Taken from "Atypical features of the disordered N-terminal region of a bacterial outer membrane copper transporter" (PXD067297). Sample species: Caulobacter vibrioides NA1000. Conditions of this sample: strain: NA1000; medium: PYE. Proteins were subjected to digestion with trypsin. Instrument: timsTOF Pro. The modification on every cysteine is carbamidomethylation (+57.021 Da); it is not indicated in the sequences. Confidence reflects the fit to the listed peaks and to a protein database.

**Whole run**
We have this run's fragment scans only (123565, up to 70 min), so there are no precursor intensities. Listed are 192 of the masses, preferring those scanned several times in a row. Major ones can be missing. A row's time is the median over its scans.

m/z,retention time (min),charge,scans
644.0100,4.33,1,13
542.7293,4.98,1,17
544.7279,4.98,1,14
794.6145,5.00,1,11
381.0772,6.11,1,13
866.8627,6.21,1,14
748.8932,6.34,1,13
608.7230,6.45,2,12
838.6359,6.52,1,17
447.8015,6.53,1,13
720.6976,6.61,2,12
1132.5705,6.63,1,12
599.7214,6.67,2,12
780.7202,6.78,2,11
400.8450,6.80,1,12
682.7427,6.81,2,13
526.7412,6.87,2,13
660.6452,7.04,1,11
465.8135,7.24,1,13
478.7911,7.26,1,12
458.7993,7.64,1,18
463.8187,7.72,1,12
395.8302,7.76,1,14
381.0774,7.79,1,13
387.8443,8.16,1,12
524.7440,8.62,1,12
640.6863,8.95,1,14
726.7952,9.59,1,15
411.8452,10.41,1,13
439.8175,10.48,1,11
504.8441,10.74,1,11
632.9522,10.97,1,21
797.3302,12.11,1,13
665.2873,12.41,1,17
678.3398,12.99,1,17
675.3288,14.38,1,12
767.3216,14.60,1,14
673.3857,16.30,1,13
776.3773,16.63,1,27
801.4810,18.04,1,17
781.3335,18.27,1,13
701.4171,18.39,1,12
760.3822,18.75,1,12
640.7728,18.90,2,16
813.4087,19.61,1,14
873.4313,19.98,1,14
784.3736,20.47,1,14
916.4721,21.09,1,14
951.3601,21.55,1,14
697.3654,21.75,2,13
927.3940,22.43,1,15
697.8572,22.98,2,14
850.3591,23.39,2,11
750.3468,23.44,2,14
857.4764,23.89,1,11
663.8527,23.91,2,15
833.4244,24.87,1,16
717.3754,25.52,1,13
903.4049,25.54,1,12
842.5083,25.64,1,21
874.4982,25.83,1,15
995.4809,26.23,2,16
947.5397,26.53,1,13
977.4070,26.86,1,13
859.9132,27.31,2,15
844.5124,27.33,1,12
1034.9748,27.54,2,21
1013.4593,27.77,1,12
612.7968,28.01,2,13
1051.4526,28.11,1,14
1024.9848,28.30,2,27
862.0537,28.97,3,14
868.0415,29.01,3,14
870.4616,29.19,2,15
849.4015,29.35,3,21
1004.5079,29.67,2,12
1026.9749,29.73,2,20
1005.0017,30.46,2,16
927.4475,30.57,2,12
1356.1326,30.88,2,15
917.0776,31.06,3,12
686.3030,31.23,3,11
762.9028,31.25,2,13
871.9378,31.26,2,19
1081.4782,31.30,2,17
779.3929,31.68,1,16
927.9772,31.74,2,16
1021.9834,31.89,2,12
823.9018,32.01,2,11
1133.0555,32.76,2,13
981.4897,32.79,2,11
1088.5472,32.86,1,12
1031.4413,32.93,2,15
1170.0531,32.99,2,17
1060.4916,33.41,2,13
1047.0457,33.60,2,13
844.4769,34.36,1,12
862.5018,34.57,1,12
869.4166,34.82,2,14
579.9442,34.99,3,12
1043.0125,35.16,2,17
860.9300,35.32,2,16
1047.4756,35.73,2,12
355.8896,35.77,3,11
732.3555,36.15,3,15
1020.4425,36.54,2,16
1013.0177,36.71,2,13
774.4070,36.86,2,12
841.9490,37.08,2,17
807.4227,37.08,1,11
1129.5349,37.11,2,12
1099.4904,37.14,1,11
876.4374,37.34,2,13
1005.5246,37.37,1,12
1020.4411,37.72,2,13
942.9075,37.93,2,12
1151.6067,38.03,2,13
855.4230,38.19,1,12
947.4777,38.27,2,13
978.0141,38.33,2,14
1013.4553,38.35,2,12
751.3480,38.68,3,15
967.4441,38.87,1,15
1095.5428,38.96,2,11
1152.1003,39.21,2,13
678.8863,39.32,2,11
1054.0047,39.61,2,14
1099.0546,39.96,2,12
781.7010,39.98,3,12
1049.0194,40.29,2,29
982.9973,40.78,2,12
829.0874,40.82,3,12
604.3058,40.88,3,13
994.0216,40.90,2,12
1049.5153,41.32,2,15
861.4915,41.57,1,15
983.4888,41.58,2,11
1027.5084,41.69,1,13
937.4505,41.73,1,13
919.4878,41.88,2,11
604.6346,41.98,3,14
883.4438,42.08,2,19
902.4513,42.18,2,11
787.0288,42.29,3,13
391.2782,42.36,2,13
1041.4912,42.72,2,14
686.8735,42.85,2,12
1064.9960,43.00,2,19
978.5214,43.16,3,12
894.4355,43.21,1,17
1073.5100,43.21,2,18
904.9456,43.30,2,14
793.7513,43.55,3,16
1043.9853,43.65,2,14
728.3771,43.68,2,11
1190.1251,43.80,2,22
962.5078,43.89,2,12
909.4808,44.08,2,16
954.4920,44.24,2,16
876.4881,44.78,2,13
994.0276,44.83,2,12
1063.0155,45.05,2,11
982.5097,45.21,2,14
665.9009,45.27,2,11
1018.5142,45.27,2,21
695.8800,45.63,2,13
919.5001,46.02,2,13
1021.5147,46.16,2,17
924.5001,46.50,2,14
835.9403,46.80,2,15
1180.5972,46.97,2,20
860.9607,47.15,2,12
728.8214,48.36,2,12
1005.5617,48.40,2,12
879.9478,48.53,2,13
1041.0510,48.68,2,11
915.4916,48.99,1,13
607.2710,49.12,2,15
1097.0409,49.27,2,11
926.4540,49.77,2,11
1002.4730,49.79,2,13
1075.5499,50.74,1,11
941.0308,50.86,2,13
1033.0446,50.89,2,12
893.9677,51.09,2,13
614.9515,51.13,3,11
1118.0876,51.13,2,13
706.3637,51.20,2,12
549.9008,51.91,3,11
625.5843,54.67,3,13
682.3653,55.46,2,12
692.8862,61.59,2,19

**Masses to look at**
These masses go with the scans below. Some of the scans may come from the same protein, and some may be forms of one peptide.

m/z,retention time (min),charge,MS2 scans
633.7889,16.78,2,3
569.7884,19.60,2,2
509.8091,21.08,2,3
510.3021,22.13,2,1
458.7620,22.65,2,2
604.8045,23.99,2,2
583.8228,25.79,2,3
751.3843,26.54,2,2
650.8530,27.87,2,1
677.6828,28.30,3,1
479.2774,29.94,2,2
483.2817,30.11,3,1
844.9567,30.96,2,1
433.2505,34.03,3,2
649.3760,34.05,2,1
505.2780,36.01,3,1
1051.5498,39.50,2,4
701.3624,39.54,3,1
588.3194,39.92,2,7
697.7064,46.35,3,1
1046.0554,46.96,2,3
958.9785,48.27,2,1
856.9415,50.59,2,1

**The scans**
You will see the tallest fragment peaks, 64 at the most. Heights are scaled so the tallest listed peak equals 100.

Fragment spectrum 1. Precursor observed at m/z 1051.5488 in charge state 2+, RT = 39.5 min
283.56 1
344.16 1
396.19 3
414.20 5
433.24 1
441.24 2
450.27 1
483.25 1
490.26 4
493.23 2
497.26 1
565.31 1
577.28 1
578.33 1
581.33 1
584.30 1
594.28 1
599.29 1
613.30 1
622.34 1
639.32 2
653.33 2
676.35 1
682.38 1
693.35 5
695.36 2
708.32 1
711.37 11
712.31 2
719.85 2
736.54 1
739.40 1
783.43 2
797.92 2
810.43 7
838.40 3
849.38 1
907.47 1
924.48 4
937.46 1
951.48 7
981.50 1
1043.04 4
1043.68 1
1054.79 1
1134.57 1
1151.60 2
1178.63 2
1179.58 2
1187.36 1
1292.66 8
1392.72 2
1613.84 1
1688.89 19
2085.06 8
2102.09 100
Peak identities: int GTNA at 344.16, b5-H2O at 396.19, b5 at 414.20, y4 at 433.24, y5 at 490.26, b6-H2O at 493.23, b7-H2O at 594.28, y6 at 653.33, b8-H2O at 693.35, b8 at 711.37, b9 at 810.43, y8 at 838.40, b10-NH3 at 907.47, b10 at 924.48, y9 at 951.48, b11 at 981.50, prec-NH3^2+ at 1043.04, b13-NH3 at 1134.57, b13 at 1151.60, y12 at 1178.63, y13 at 1292.66, y17 at 1688.89, prec at 2102.09
Possible identities: {"AGGLDPTVVNGGIINAYGTNAK": "probable"}
From: UDP-N-acetylmuramate--L-alanine ligase (murC, B8H086)

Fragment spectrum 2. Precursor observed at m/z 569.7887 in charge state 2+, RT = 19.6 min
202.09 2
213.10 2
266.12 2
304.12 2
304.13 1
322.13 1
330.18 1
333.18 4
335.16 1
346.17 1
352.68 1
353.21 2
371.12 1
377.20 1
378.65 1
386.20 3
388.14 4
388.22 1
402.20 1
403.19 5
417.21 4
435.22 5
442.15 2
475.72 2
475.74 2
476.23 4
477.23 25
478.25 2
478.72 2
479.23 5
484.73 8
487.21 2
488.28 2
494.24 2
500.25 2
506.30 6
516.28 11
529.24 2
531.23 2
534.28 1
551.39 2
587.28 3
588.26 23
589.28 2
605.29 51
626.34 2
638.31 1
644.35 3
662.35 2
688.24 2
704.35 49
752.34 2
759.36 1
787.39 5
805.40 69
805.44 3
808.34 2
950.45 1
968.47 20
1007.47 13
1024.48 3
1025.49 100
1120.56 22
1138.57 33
Peak identities: y3 at 333.18, y7^2+ at 352.68, int QGSD at 388.14, y4-H2O at 402.20, b4-H2O at 417.21, b4 at 435.22, y5 at 477.23, y9^2+ at 484.73, b5-H2O at 516.28, y6-H2O at 587.28, y6-NH3 at 588.26, y6 at 605.29, b6 at 662.35, y7 at 704.35, y8-H2O at 787.39, y8 at 805.40, y9-H2O at 950.45, y9 at 968.47, y10-H2O at 1007.47, y10 at 1025.49, prec at 1138.57
Possible identities: {"IGYTVQGSDAK": "confident"}
From: UDP-N-acetylmuramate--L-alanine ligase (murC, B8H086)

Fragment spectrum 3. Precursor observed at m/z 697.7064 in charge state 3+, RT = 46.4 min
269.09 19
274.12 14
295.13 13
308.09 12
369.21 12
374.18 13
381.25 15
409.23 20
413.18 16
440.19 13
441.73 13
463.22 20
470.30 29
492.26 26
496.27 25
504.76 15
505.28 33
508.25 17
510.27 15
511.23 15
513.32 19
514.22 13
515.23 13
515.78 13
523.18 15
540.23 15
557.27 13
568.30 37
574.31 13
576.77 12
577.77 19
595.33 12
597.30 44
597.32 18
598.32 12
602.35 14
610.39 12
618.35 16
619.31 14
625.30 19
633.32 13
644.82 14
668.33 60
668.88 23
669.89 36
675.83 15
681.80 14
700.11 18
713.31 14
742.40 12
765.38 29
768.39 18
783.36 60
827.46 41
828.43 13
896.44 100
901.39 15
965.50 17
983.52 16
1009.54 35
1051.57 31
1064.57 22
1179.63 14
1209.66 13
Peak identities: y3 at 409.23, b5 at 470.30, y4-H2O at 492.26, y9-H2O^2+ at 496.27, y9^2+ at 505.28, y4 at 510.27, y5 at 597.30, y6 at 668.33, y7 at 783.36, y8 at 896.44, b10-H2O at 965.50, b10 at 983.52, y9 at 1009.54, b11-H2O at 1064.57, y11 at 1209.66
Possible identities: {"AVSLVSNPNTVIIDASTAYR": "confident"}
From: N-acetyl-gamma-glutamyl-phosphate reductase (argC, B8H555)

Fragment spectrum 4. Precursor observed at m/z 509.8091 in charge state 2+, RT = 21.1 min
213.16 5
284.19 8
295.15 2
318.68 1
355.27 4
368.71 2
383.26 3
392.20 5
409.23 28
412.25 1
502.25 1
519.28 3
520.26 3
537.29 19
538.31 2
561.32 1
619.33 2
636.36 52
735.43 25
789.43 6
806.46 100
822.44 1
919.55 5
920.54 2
Peak identities: b2 at 213.16, b3 at 284.19, y2-NH3 at 295.15, y5^2+ at 318.68, a4 at 355.27, b4 at 383.26, y3-NH3 at 392.20, y3 at 409.23, y4-H2O at 519.28, y4-NH3 at 520.26, y4 at 537.29, y5-NH3 at 619.33, y5 at 636.36, y6 at 735.43, y7-NH3 at 789.43, y7 at 806.46, y8 at 919.55
Possible identities: {"VIAVVQPHR": "confident"}
From: UDP-N-acetylmuramate--L-alanine ligase (murC, B8H086)

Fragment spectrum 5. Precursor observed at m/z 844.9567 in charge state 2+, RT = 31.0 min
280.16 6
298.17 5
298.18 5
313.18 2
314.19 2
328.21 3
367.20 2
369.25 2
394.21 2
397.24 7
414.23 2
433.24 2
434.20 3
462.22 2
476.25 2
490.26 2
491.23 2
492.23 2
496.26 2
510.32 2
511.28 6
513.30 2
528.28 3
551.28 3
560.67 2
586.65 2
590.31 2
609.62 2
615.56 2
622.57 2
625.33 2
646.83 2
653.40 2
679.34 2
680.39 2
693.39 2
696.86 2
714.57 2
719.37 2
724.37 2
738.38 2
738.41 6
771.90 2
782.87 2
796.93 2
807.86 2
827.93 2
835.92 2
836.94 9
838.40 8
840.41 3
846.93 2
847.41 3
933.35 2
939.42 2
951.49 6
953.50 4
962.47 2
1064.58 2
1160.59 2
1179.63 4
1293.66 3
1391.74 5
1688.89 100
Relative to scan 1, this peptide measures about 413.18 Da lighter. Recurring here: scan 1's y4, y5, y8 and y9. Shifted by that mass: scan 1's b8 to 298.18 (b3 here), b9 to 397.24 (b4 here), b13 to 738.41 (b8 here).
Peak identities: b3-H2O at 280.16, b3 at 298.18, int VVN at 313.18, a4 at 369.25, b4 at 397.24, int TVVN at 414.23, y4 at 433.24, y9^2+ at 476.25, y5 at 490.26, b5 at 511.28, b6-NH3 at 551.28, b7 at 625.33, y13^2+ at 646.83, y7 at 724.37, b8 at 738.41, y8 at 838.40, y9 at 951.49, y10 at 1064.58, y12-H2O at 1160.59, y14 at 1391.74, prec at 1688.89
Possible identities: {"PTVVNGGIINAYGTNAK": "confident"}
From: UDP-N-acetylmuramate--L-alanine ligase (murC, B8H086)

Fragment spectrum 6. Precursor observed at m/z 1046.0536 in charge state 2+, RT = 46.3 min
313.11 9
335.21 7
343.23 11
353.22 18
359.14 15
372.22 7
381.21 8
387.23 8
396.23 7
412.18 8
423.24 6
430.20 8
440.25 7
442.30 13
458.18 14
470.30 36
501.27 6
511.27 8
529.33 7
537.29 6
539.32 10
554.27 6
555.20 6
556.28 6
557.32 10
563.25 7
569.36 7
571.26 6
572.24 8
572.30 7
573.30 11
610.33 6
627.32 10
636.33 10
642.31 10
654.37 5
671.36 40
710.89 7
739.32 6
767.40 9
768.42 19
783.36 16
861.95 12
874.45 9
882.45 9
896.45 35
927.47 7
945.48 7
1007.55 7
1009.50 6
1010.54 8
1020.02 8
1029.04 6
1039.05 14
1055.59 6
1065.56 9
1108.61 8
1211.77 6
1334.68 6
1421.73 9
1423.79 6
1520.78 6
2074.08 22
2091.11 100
The same neutral mass as scan 3, in a different charge state and at about the same time. Shared peaks include that scan's b5, y7 and y8.
Peak identities: b4-H2O at 353.22, int SLVS at 387.23, a5 at 442.30, b5 at 470.30, a6 at 529.33, b6-H2O at 539.32, b6 at 557.32, b7 at 671.36, y13^2+ at 710.89, b8 at 768.42, y7 at 783.36, b9 at 882.45, y8 at 896.45, y19^2+ at 1010.54, b11-NH3 at 1065.56, y10 at 1108.61, b14 at 1423.79, prec at 2091.11
Possible identities: {"AVSLVSNPNTVIIDASTAYR": "confident"}
From: N-acetyl-gamma-glutamyl-phosphate reductase (argC, B8H555)

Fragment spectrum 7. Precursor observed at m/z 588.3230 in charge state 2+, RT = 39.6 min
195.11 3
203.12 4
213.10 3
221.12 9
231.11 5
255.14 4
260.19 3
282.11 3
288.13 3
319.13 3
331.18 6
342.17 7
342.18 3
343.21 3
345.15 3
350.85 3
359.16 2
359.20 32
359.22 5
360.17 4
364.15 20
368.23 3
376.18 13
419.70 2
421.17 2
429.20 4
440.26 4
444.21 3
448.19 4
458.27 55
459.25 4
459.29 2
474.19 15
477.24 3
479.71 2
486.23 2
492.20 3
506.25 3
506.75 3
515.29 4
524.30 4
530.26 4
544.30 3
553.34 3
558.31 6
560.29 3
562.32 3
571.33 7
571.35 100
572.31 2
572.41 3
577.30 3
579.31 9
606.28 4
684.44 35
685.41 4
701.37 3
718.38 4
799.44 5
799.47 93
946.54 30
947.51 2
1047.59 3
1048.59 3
Peak identities: y3-NH3 at 342.17, y3 at 359.20, int TFD at 364.15, int FDI at 376.18, y4-H2O at 440.26, y4 at 458.27, b5-H2O at 474.19, b5 at 492.20, y9-H2O^2+ at 515.29, y9^2+ at 524.30, y5-H2O at 553.34, y5 at 571.35, prec-H2O^2+ at 579.31, y6 at 684.44, b7 at 718.38, b8-H2O at 799.44, y7 at 799.47, y8 at 946.54, y9 at 1047.59, y9 iso1 at 1048.59
Possible identities: {"GATFDIIVSPR": "confident"}
From: UDP-N-acetylmuramate--L-alanine ligase (murC, B8H086)

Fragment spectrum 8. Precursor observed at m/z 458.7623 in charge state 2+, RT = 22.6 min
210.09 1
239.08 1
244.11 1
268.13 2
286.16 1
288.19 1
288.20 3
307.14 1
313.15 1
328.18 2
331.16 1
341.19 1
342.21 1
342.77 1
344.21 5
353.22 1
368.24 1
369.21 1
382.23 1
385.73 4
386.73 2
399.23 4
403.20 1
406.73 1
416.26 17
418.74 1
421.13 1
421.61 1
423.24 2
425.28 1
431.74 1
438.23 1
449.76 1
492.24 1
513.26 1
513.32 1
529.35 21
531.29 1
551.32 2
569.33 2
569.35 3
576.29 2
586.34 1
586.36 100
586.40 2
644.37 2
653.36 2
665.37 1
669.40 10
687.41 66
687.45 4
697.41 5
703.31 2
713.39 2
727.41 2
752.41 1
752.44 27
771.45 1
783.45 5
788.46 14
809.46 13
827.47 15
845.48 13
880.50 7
Peak identities: y2 at 288.20, b4-H2O at 313.15, b4 at 331.16, y6^2+ at 344.21, y7-H2O^2+ at 385.73, y3-NH3 at 399.23, y3 at 416.26, y8^2+ at 423.24, prec-H2O^2+ at 449.76, y4 at 529.35, y5-NH3 at 569.33, y5 at 586.36, y6-H2O at 669.40, y6 at 687.41, y7 at 788.46, y8-H2O at 827.47, y8 at 845.48
Possible identities: {"AGTTGLQIR": "confident"}
From: N-acetyl-gamma-glutamyl-phosphate reductase (argC, B8H555)

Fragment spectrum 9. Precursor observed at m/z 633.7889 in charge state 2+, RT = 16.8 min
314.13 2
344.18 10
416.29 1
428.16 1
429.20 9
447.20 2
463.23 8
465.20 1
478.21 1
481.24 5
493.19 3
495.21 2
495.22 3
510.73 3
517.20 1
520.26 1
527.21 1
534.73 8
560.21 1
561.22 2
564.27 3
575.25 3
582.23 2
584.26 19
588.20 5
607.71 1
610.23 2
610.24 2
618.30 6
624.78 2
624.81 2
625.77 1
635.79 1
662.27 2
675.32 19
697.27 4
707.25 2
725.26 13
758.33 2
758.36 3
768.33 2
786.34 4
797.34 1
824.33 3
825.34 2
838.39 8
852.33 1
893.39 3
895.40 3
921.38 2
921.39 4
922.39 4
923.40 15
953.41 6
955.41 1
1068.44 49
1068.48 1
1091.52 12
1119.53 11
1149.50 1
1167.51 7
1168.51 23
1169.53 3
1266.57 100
Peak identities: y3 at 344.18, b4 at 429.20, y4-H2O at 463.23, y4 at 481.24, int VDDY at 493.19, b9^2+ at 510.73, y9^2+ at 534.73, y10-H2O^2+ at 575.25, y10^2+ at 584.26, y5 at 618.30, prec-H2O^2+ at 624.78, y6 at 675.32, b7-H2O at 768.33, b7 at 786.34, y7 at 838.39, a8 at 895.40, b8 at 923.40, y8 at 953.41, y9 at 1068.44, a10 at 1091.52, b10 at 1119.53, y10-H2O at 1149.50, y10 at 1167.51, prec at 1266.57
Possible identities: {"VVDDYGHHPVE": "confident"}
From: UDP-N-acetylmuramate--L-alanine ligase (murC, B8H086)

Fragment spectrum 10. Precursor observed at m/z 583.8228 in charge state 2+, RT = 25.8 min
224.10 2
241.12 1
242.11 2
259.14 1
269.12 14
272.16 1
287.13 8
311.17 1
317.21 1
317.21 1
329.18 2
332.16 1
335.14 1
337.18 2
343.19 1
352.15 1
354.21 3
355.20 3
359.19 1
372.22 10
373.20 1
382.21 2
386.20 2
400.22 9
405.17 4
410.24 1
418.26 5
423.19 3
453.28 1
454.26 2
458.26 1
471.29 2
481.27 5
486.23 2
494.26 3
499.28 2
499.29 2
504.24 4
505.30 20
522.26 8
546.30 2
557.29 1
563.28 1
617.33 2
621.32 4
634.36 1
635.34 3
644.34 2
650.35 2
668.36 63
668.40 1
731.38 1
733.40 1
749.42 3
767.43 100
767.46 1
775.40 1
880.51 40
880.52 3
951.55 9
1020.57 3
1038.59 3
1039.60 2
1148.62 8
Peak identities: a4 at 259.14, b4-H2O at 269.12, b4 at 287.13, y3 at 317.21, int STAV at 359.19, a5 at 372.22, b5-H2O at 382.21, b5 at 400.22, y4 at 418.26, int YSTA at 423.19, a6 at 471.29, b6-H2O at 481.27, b6 at 499.29, y5 at 505.30, b7-H2O at 644.34, y6-H2O at 650.35, y6 at 668.36, b8-H2O at 731.38, y7-H2O at 749.42, y7 at 767.43, y8 at 880.51, y9 at 951.55, y10-H2O at 1020.57, y10 at 1038.59
Possible identities: {"GASAIVYSTAVK": "confident"}
From: UDP-N-acetylmuramate--L-alanine ligase (murC, B8H086)

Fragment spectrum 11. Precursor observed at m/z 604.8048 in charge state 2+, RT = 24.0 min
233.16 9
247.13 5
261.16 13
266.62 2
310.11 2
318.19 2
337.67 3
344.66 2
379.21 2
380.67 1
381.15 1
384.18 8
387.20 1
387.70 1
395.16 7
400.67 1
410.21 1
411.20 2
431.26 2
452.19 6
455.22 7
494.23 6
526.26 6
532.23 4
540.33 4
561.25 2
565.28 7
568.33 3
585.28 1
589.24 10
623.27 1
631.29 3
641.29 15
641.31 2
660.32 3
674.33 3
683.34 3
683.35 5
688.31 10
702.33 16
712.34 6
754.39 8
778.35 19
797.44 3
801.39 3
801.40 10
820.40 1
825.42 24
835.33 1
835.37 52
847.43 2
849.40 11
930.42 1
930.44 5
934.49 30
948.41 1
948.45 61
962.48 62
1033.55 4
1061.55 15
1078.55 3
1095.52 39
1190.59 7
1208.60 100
Peak identities: a2 at 233.16, y2 at 247.13, b2 at 261.16, int GHD at 310.11, int AAHV at 379.21, y7-H2O^2+ at 380.67, int GHDA at 381.15, y3 at 384.18, b4 at 431.26, y4 at 455.22, y5 at 526.26, a5 at 540.33, b5 at 568.33, y6 at 641.29, b6 at 683.35, b7 at 754.39, y7 at 778.35, b8 at 825.42, y8 at 835.37, y9-H2O at 930.44, a9 at 934.49, y9 at 948.45, b9 at 962.48, a10 at 1033.55, b10 at 1061.55, y10 at 1095.52, prec at 1208.60
Possible identities: {"IFIGHDAAHVE": "confident"}
From: UDP-N-acetylmuramate--L-alanine ligase (murC, B8H086)

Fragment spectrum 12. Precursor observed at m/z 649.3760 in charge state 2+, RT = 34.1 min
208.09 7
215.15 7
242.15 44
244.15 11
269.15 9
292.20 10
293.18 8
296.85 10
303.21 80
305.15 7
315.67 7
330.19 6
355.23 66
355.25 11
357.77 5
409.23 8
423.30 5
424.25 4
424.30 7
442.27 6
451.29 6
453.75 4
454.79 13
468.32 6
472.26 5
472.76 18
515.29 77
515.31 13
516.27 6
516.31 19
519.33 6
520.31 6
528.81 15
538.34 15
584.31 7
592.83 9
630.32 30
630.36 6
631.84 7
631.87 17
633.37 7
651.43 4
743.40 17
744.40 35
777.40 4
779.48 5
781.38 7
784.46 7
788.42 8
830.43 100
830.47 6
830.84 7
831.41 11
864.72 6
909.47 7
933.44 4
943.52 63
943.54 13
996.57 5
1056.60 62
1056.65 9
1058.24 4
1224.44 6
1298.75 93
Peak identities: b2 at 242.15, y2 at 303.21, y5^2+ at 315.67, b3 at 355.23, int QLIS at 442.27, b4-NH3 at 451.29, b4 at 468.32, y8^2+ at 472.26, y4 at 515.29, y9^2+ at 528.81, y10-NH3^2+ at 584.31, y10^2+ at 592.83, y5 at 630.32, y6 at 743.40, y7 at 830.43, y8 at 943.52, y9 at 1056.60
Possible identities: {"LQLISIDPDKR": "confident"}
From: N-acetyl-gamma-glutamyl-phosphate reductase (argC, B8H555)

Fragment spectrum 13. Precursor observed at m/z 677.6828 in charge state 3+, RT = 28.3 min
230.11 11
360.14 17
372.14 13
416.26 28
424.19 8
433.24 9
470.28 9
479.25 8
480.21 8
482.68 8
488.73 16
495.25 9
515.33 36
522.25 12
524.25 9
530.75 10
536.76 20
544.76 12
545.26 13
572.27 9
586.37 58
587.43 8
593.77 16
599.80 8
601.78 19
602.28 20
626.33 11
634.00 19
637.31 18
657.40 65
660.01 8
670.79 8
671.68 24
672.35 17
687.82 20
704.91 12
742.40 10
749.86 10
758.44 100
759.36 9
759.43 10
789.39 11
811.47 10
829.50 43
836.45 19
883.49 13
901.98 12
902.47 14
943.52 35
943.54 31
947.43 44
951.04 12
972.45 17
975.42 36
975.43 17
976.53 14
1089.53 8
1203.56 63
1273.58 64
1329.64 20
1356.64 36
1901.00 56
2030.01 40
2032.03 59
Peak identities: b3 at 360.14, y4 at 416.26, y5 at 515.33, b10^2+ at 544.76, b10^2+ iso1 at 545.26, y6 at 586.37, b11^2+ at 601.78, b11^2+ iso1 at 602.28, y19^3+ at 634.00, y7 at 657.40, prec-H2O^3+ at 671.68, b13^2+ at 687.82, b15-H2O^2+ at 749.86, y8 at 758.44, y9-H2O at 811.47, y9 at 829.50, y17^2+ at 836.45, y18^2+ at 901.98, y18^2+ iso1 at 902.47, y10 at 943.54, a9 at 947.43, b9 at 975.43, b12 at 1273.58, b13-H2O at 1356.64
Possible identities: {"MPMAGHHNVLNATAAVAVAR": "confident"}
From: UDP-N-acetylmuramate--L-alanine ligase (murC, B8H086)

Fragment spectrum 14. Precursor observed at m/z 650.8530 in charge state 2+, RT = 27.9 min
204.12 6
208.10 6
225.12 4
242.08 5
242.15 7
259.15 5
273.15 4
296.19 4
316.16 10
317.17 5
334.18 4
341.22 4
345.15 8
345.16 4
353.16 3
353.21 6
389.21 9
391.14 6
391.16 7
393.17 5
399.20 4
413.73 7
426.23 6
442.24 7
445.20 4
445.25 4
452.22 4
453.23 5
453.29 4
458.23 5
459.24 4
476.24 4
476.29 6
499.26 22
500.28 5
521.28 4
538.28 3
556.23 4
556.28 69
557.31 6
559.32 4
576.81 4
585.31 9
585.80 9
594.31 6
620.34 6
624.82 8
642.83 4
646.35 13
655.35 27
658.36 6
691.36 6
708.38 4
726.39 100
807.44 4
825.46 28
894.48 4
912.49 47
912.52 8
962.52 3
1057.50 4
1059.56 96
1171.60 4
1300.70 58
Peak identities: b2 at 242.15, int FSV at 334.18, int GGTH at 353.16, b3 at 389.21, y4 at 442.24, b4 at 476.24, y5 at 499.26, y11-H2O^2+ at 521.28, y6-H2O at 538.28, y6 at 556.28, b5-H2O at 557.31, y12-H2O^2+ at 585.31, y12-NH3^2+ at 585.80, y12^2+ at 594.31, b6 at 646.35, y7 at 655.35, y8-H2O at 708.38, y8 at 726.39, y9-H2O at 807.44, y9 at 825.46, y10-H2O at 894.48, y10 at 912.49, y11 at 1059.56, prec at 1300.70
Possible identities: {"LQFSVAVGGTHGK": "confident"}
From: UDP-N-acetylmuramate--L-alanine ligase (murC, B8H086)

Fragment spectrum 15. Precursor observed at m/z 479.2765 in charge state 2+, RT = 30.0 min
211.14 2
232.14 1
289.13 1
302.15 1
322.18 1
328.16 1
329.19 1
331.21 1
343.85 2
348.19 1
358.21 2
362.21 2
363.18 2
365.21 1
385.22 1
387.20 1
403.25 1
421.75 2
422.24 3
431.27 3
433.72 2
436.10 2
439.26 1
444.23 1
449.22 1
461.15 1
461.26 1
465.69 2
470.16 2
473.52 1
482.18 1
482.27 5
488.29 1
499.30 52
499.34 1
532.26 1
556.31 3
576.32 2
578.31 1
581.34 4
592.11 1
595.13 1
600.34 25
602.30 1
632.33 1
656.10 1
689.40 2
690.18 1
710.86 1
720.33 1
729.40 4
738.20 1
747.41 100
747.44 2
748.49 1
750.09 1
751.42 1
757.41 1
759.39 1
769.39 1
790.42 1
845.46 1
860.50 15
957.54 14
Peak identities: y2 at 232.14, y3 at 331.21, b3 at 358.21, int IFT at 362.21, y7-H2O^2+ at 365.21, y4-NH3 at 385.22, y8-H2O^2+ at 421.75, y8-NH3^2+ at 422.24, y5-NH3 at 482.27, y5 at 499.30, b5 at 556.31, y6 at 600.34, y7-H2O at 729.40, y7 at 747.41, y8 at 860.50, prec at 957.54
Possible identities: {"PIFTPAVGR": "confident"}
From: N-acetyl-gamma-glutamyl-phosphate reductase (argC, B8H555)

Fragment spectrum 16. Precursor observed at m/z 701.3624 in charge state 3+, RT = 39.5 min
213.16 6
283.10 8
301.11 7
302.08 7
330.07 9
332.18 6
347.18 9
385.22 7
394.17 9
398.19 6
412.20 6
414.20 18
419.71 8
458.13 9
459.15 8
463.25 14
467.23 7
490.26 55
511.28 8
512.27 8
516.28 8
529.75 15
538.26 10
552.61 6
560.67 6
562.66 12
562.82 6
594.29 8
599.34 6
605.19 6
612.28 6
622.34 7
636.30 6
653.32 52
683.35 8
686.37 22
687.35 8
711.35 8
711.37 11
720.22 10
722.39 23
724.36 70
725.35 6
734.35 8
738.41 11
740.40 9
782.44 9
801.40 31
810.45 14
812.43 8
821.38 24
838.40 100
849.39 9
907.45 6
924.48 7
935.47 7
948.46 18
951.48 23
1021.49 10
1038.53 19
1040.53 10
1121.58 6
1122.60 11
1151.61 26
The same neutral mass as scan 1, at another charge and at about the same time. The peaks in common include scan 1's b8, b9, b10, b13, y5, y6, y8 and y9.
Peak identities: b5 at 414.20, y8^2+ at 419.71, y5 at 490.26, int PTVVN at 511.28, b7-H2O at 594.29, y6-NH3 at 636.30, y6 at 653.32, y14-H2O^2+ at 687.35, b8 at 711.37, y7 at 724.36, a9 at 782.44, b9 at 810.45, y8-NH3 at 821.38, y8 at 838.40, b10-NH3 at 907.45, b10 at 924.48, y9 at 951.48, b12-NH3 at 1021.49, b12 at 1038.53, y11 at 1121.58, b13 at 1151.61
Possible identities: {"AGGLDPTVVNGGIINAYGTNAK": "confident"}
From: UDP-N-acetylmuramate--L-alanine ligase (murC, B8H086)

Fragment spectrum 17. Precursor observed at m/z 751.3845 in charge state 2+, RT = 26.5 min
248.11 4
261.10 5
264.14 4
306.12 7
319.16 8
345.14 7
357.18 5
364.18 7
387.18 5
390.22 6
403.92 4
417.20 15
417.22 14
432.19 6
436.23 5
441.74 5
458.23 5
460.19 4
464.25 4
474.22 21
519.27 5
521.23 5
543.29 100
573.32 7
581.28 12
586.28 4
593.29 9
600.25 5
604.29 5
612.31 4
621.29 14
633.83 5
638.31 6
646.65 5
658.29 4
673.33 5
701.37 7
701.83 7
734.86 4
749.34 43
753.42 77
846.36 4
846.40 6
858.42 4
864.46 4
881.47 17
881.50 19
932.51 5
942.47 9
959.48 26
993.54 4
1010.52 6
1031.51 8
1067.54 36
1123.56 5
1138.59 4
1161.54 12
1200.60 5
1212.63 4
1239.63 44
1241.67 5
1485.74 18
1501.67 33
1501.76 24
Peak identities: b3 at 364.18, b4-H2O at 417.22, y5 at 543.29, b6 at 621.29, b7 at 749.34, y7 at 753.42, b8 at 846.40, y8-NH3 at 864.46, y8 at 881.47, b9-NH3 at 942.47, b9 at 959.48, y9 at 1010.52, y10 at 1067.54, y11 at 1138.59, b12 at 1212.63, y12 at 1239.63, prec at 1501.76
Possible identities: {"VYTAGEQPIPGVDR": "confident"}
From: UDP-N-acetylmuramate--L-alanine ligase (murC, B8H086)

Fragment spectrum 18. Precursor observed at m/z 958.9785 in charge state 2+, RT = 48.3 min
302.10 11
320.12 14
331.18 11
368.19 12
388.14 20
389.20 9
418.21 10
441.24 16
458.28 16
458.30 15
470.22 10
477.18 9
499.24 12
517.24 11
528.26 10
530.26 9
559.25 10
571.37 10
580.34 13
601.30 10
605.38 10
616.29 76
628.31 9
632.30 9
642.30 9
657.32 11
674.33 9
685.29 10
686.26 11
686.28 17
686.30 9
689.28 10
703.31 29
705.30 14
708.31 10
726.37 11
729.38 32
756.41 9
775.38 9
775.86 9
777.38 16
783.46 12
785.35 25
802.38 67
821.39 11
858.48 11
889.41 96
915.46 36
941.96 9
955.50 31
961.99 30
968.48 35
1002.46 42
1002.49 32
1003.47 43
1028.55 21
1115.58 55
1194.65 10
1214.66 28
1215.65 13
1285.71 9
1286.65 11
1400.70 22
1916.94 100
Peak identities: int DDA at 302.10, a3 at 331.18, b5-H2O at 499.24, b5 at 517.24, y6 at 616.29, b7-H2O at 685.29, b7-NH3 at 686.28, b7 at 703.31, y7 at 729.38, b8-NH3 at 785.35, b8 at 802.38, y8 at 889.41, b9 at 915.46, y9 at 1002.49, b10 at 1028.55, y10 at 1115.58, y11 at 1214.66, y12 at 1285.71, y13 at 1400.70, prec at 1916.94
Possible identities: {"MLNSADAVILCLPDDAAK": "probable"}
From: N-acetyl-gamma-glutamyl-phosphate reductase (argC, B8H555)

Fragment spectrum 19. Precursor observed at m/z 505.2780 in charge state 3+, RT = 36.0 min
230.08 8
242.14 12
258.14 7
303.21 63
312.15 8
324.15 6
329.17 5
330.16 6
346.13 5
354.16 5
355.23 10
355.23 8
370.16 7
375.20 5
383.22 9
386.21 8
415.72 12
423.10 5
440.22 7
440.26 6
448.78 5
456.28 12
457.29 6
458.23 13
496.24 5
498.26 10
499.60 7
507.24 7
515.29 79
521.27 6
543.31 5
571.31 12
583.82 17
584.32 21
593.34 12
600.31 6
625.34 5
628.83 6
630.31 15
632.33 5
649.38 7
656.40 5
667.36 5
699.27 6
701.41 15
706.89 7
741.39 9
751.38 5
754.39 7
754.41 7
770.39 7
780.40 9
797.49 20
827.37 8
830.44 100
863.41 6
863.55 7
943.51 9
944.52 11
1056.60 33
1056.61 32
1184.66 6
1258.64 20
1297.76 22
Relative to scan 12, this peptide measures about 216.07 Da heavier. Recurring here: scan 12's y2, y4, y7, y8 and y9. Shifted by that mass: that scan's b3 to 571.31 (b5 here).
Peak identities: y4^2+ at 258.14, y2 at 303.21, b3-H2O at 312.15, b3 at 330.16, int LQL at 355.23, y7^2+ at 415.72, b4-H2O at 440.22, y4-NH3 at 498.26, prec-NH3^3+ at 499.60, y4 at 515.29, a5 at 543.31, b5 at 571.31, y10-H2O^2+ at 583.82, y10-NH3^2+ at 584.32, y5 at 630.31, y11^2+ at 649.38, b6-NH3 at 667.36, y12^2+ at 706.89, b7-NH3 at 754.41, y7 at 830.44, y8 at 943.51, y9 at 1056.60, y10 at 1184.66, y11 at 1297.76
Possible identities: {"TDLQLISIDPDKR": "confident"}
From: N-acetyl-gamma-glutamyl-phosphate reductase (argC, B8H555)

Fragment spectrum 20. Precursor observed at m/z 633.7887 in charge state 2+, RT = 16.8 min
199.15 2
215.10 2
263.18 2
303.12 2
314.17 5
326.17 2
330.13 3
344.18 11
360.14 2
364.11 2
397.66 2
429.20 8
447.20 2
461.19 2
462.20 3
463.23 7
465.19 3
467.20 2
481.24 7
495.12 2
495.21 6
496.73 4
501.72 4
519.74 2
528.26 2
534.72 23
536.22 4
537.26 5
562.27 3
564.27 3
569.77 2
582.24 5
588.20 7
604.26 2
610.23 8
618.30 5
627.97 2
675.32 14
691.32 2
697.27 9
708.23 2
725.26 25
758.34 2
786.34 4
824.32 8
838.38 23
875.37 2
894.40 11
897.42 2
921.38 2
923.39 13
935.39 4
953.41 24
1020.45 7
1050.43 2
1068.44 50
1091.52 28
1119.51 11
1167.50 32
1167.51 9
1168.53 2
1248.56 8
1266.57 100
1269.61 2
Same precursor as scan 9 and at about the same time. Recurring here: that scan's y4, y5, y6, y7, y8, y9, y9^2+ and y10.
Peak identities: b2 at 199.15, b3 at 314.17, y3-H2O at 326.17, y3 at 344.18, b4 at 429.20, b8^2+ at 462.20, y4-H2O at 463.23, y4 at 481.24, int YGHH at 495.21, b9-H2O^2+ at 501.72, y9^2+ at 534.72, y5 at 618.30, y6 at 675.32, b7 at 786.34, y7 at 838.38, b8 at 923.39, y8-H2O at 935.39, y8 at 953.41, b9 at 1020.45, y9-H2O at 1050.43, y9 at 1068.44, a10 at 1091.52, b10 at 1119.51, y10 at 1167.51, prec at 1266.57
Possible identities: {"VVDDYGHHPVE": "confident"}
From: UDP-N-acetylmuramate--L-alanine ligase (murC, B8H086)

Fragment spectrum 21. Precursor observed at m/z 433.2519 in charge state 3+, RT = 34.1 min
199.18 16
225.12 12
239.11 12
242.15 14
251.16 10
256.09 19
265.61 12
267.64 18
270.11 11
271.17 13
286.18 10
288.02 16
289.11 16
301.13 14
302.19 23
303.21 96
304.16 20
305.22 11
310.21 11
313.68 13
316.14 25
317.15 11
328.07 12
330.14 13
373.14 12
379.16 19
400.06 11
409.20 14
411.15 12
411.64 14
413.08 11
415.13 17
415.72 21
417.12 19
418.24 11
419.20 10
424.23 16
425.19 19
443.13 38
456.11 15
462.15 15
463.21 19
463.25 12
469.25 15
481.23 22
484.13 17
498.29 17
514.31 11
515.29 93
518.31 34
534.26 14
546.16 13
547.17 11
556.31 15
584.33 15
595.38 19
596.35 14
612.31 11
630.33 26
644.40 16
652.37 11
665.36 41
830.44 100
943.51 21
Same neutral mass as scan 12, at another charge and at about the same time. Recurring here: scan 12's b2, y2, y4, y5, y7 and y8.
Peak identities: b2-NH3 at 225.12, b2 at 242.15, y2-NH3 at 286.18, y2 at 303.21, y7^2+ at 415.72, y3 at 418.24, y8-H2O^2+ at 463.25, y4 at 515.29, y10-NH3^2+ at 584.33, y5-H2O at 612.31, y5 at 630.33, y7 at 830.44, y8 at 943.51
Possible identities: {"LQLISIDPDKR": "confident"}
From: N-acetyl-gamma-glutamyl-phosphate reductase (argC, B8H555)

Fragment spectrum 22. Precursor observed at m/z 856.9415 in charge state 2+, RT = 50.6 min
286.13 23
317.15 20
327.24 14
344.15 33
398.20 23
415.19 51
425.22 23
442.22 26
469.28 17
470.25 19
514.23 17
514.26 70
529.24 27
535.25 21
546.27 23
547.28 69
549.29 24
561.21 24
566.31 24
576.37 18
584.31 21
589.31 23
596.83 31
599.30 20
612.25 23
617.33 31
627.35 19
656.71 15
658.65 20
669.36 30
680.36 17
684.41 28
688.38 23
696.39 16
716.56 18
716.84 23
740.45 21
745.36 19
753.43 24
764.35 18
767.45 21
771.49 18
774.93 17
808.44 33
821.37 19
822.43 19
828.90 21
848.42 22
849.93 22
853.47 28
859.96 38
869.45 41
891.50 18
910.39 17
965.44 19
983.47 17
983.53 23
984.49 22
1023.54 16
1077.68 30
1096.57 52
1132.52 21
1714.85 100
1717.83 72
Peak identities: b5 at 344.15, b6 at 415.19, b7 at 514.26, y5 at 546.27, y6-H2O at 599.30, y6 at 617.33, prec-NH3^2+ at 848.42, b10 at 869.45, b11 at 983.47, b12 at 1096.57
Possible identities: {"GASGAAVQNLNIALGLDE": "probable"}
From: N-acetyl-gamma-glutamyl-phosphate reductase (argC, B8H555)

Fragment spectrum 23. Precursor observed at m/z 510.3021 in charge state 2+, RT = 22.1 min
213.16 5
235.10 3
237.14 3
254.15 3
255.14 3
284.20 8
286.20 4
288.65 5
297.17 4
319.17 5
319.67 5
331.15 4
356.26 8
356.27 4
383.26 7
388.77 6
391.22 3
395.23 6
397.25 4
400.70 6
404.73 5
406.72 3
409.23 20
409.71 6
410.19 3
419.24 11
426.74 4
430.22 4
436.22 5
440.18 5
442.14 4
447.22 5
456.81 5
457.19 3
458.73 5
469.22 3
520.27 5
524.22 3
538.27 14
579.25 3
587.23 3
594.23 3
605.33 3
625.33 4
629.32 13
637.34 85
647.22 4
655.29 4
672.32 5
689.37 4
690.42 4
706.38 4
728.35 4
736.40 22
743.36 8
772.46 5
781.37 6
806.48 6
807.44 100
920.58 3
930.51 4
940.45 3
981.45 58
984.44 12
Compared with scan 4, this peptide measures about 0.99 Da heavier. Shared peaks include that scan's b2, b3, b4 and y3. Moved by the same mass, divided by the ion's charge: that scan's y4 to 538.27, y5 to 637.34, y5^2+ to 319.17, y6 to 736.40, y7 to 807.44.
Peak identities: b2 at 213.16, b3 at 284.20, y5^2+ at 319.17, b4 at 383.26, y3 at 409.23, y4 at 538.27, y5 at 637.34, b7-H2O at 690.42, y6 at 736.40, y7 at 807.44
Possible identities: {"VIAVVQ(deam)PHR": "confident"}
From: UDP-N-acetylmuramate--L-alanine ligase (murC, B8H086)

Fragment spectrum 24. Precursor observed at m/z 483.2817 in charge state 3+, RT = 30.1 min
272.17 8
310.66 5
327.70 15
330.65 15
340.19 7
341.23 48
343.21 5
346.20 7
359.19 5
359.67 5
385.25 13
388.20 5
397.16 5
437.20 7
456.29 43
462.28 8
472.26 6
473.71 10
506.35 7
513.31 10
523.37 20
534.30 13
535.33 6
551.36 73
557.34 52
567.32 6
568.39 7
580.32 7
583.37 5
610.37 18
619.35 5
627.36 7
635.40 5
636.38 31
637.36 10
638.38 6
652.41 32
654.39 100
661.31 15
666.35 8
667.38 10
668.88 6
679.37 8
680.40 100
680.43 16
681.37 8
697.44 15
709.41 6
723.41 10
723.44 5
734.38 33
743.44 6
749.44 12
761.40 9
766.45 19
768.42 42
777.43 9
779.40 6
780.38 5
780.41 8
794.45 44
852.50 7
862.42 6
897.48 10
Peak identities: y2 at 272.17, y6^2+ at 327.70, int PLE at 340.19, b3 at 341.23, y3 at 385.25, y4 at 456.29, a5 at 523.37, b5 at 551.36, y5 at 557.34, b11-NH3^2+ at 580.32, y6-H2O at 636.38, b12^2+ at 637.36, a6 at 652.41, y6 at 654.39, b6 at 680.40, y7 at 768.42, b7-NH3 at 777.43, b7 at 794.45, y8 at 897.48
Possible identities: {"RALPLENPTALPR": "confident"}
From: UDP-N-acetylmuramate--L-alanine ligase (murC, B8H086)

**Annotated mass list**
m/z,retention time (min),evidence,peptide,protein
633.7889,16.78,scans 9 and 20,VVDDYGHHPVE,murC
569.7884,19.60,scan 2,IGYTVQGSDAK,murC
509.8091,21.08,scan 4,VIAVVQPHR,murC
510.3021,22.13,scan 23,VIAVVQ(deam)PHR,murC
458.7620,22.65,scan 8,AGTTGLQIR,argC
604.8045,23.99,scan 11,IFIGHDAAHVE,murC
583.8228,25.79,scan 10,GASAIVYSTAVK,murC
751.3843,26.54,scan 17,VYTAGEQPIPGVDR,murC
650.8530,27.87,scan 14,LQFSVAVGGTHGK,murC
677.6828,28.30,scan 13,MPMAGHHNVLNATAAVAVAR,murC
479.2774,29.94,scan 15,PIFTPAVGR,argC
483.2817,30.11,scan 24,RALPLENPTALPR,murC
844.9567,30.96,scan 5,PTVVNGGIINAYGTNAK,murC
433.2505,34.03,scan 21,LQLISIDPDKR,argC
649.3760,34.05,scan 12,LQLISIDPDKR,argC
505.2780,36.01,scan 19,TDLQLISIDPDKR,argC
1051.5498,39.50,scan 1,AGGLDPTVVNGGIINAYGTNAK,murC
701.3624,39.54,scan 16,AGGLDPTVVNGGIINAYGTNAK,murC
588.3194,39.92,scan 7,GATFDIIVSPR,murC
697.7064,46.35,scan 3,AVSLVSNPNTVIIDASTAYR,argC
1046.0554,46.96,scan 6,AVSLVSNPNTVIIDASTAYR,argC
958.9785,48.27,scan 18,MLNSADAVILCLPDDAAK,argC
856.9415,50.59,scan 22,GASGAAVQNLNIALGLDE,argC

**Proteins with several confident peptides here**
- Scans 1, 2, 4, 5, 7, 9, 10, 11, 13, 14, 16, 17, 20, 23 and 24: 12 peptides of UDP-N-acetylmuramate--L-alanine ligase (murC, B8H086). These scans cover residues 35-45, 60-82, 111-123, 136-157, 262-272, 284-303, 337-347, 364-372, 398-411 and 425-437 of its 473 residues.
- Scans 3, 6, 8, 12, 15, 18, 19, 21 and 22: 7 peptides of N-acetyl-gamma-glutamyl-phosphate reductase (argC, B8H555). These scans cover residues 13-21, 28-40, 49-66, 68-87, 199-207 and 296-313 of its 317 residues.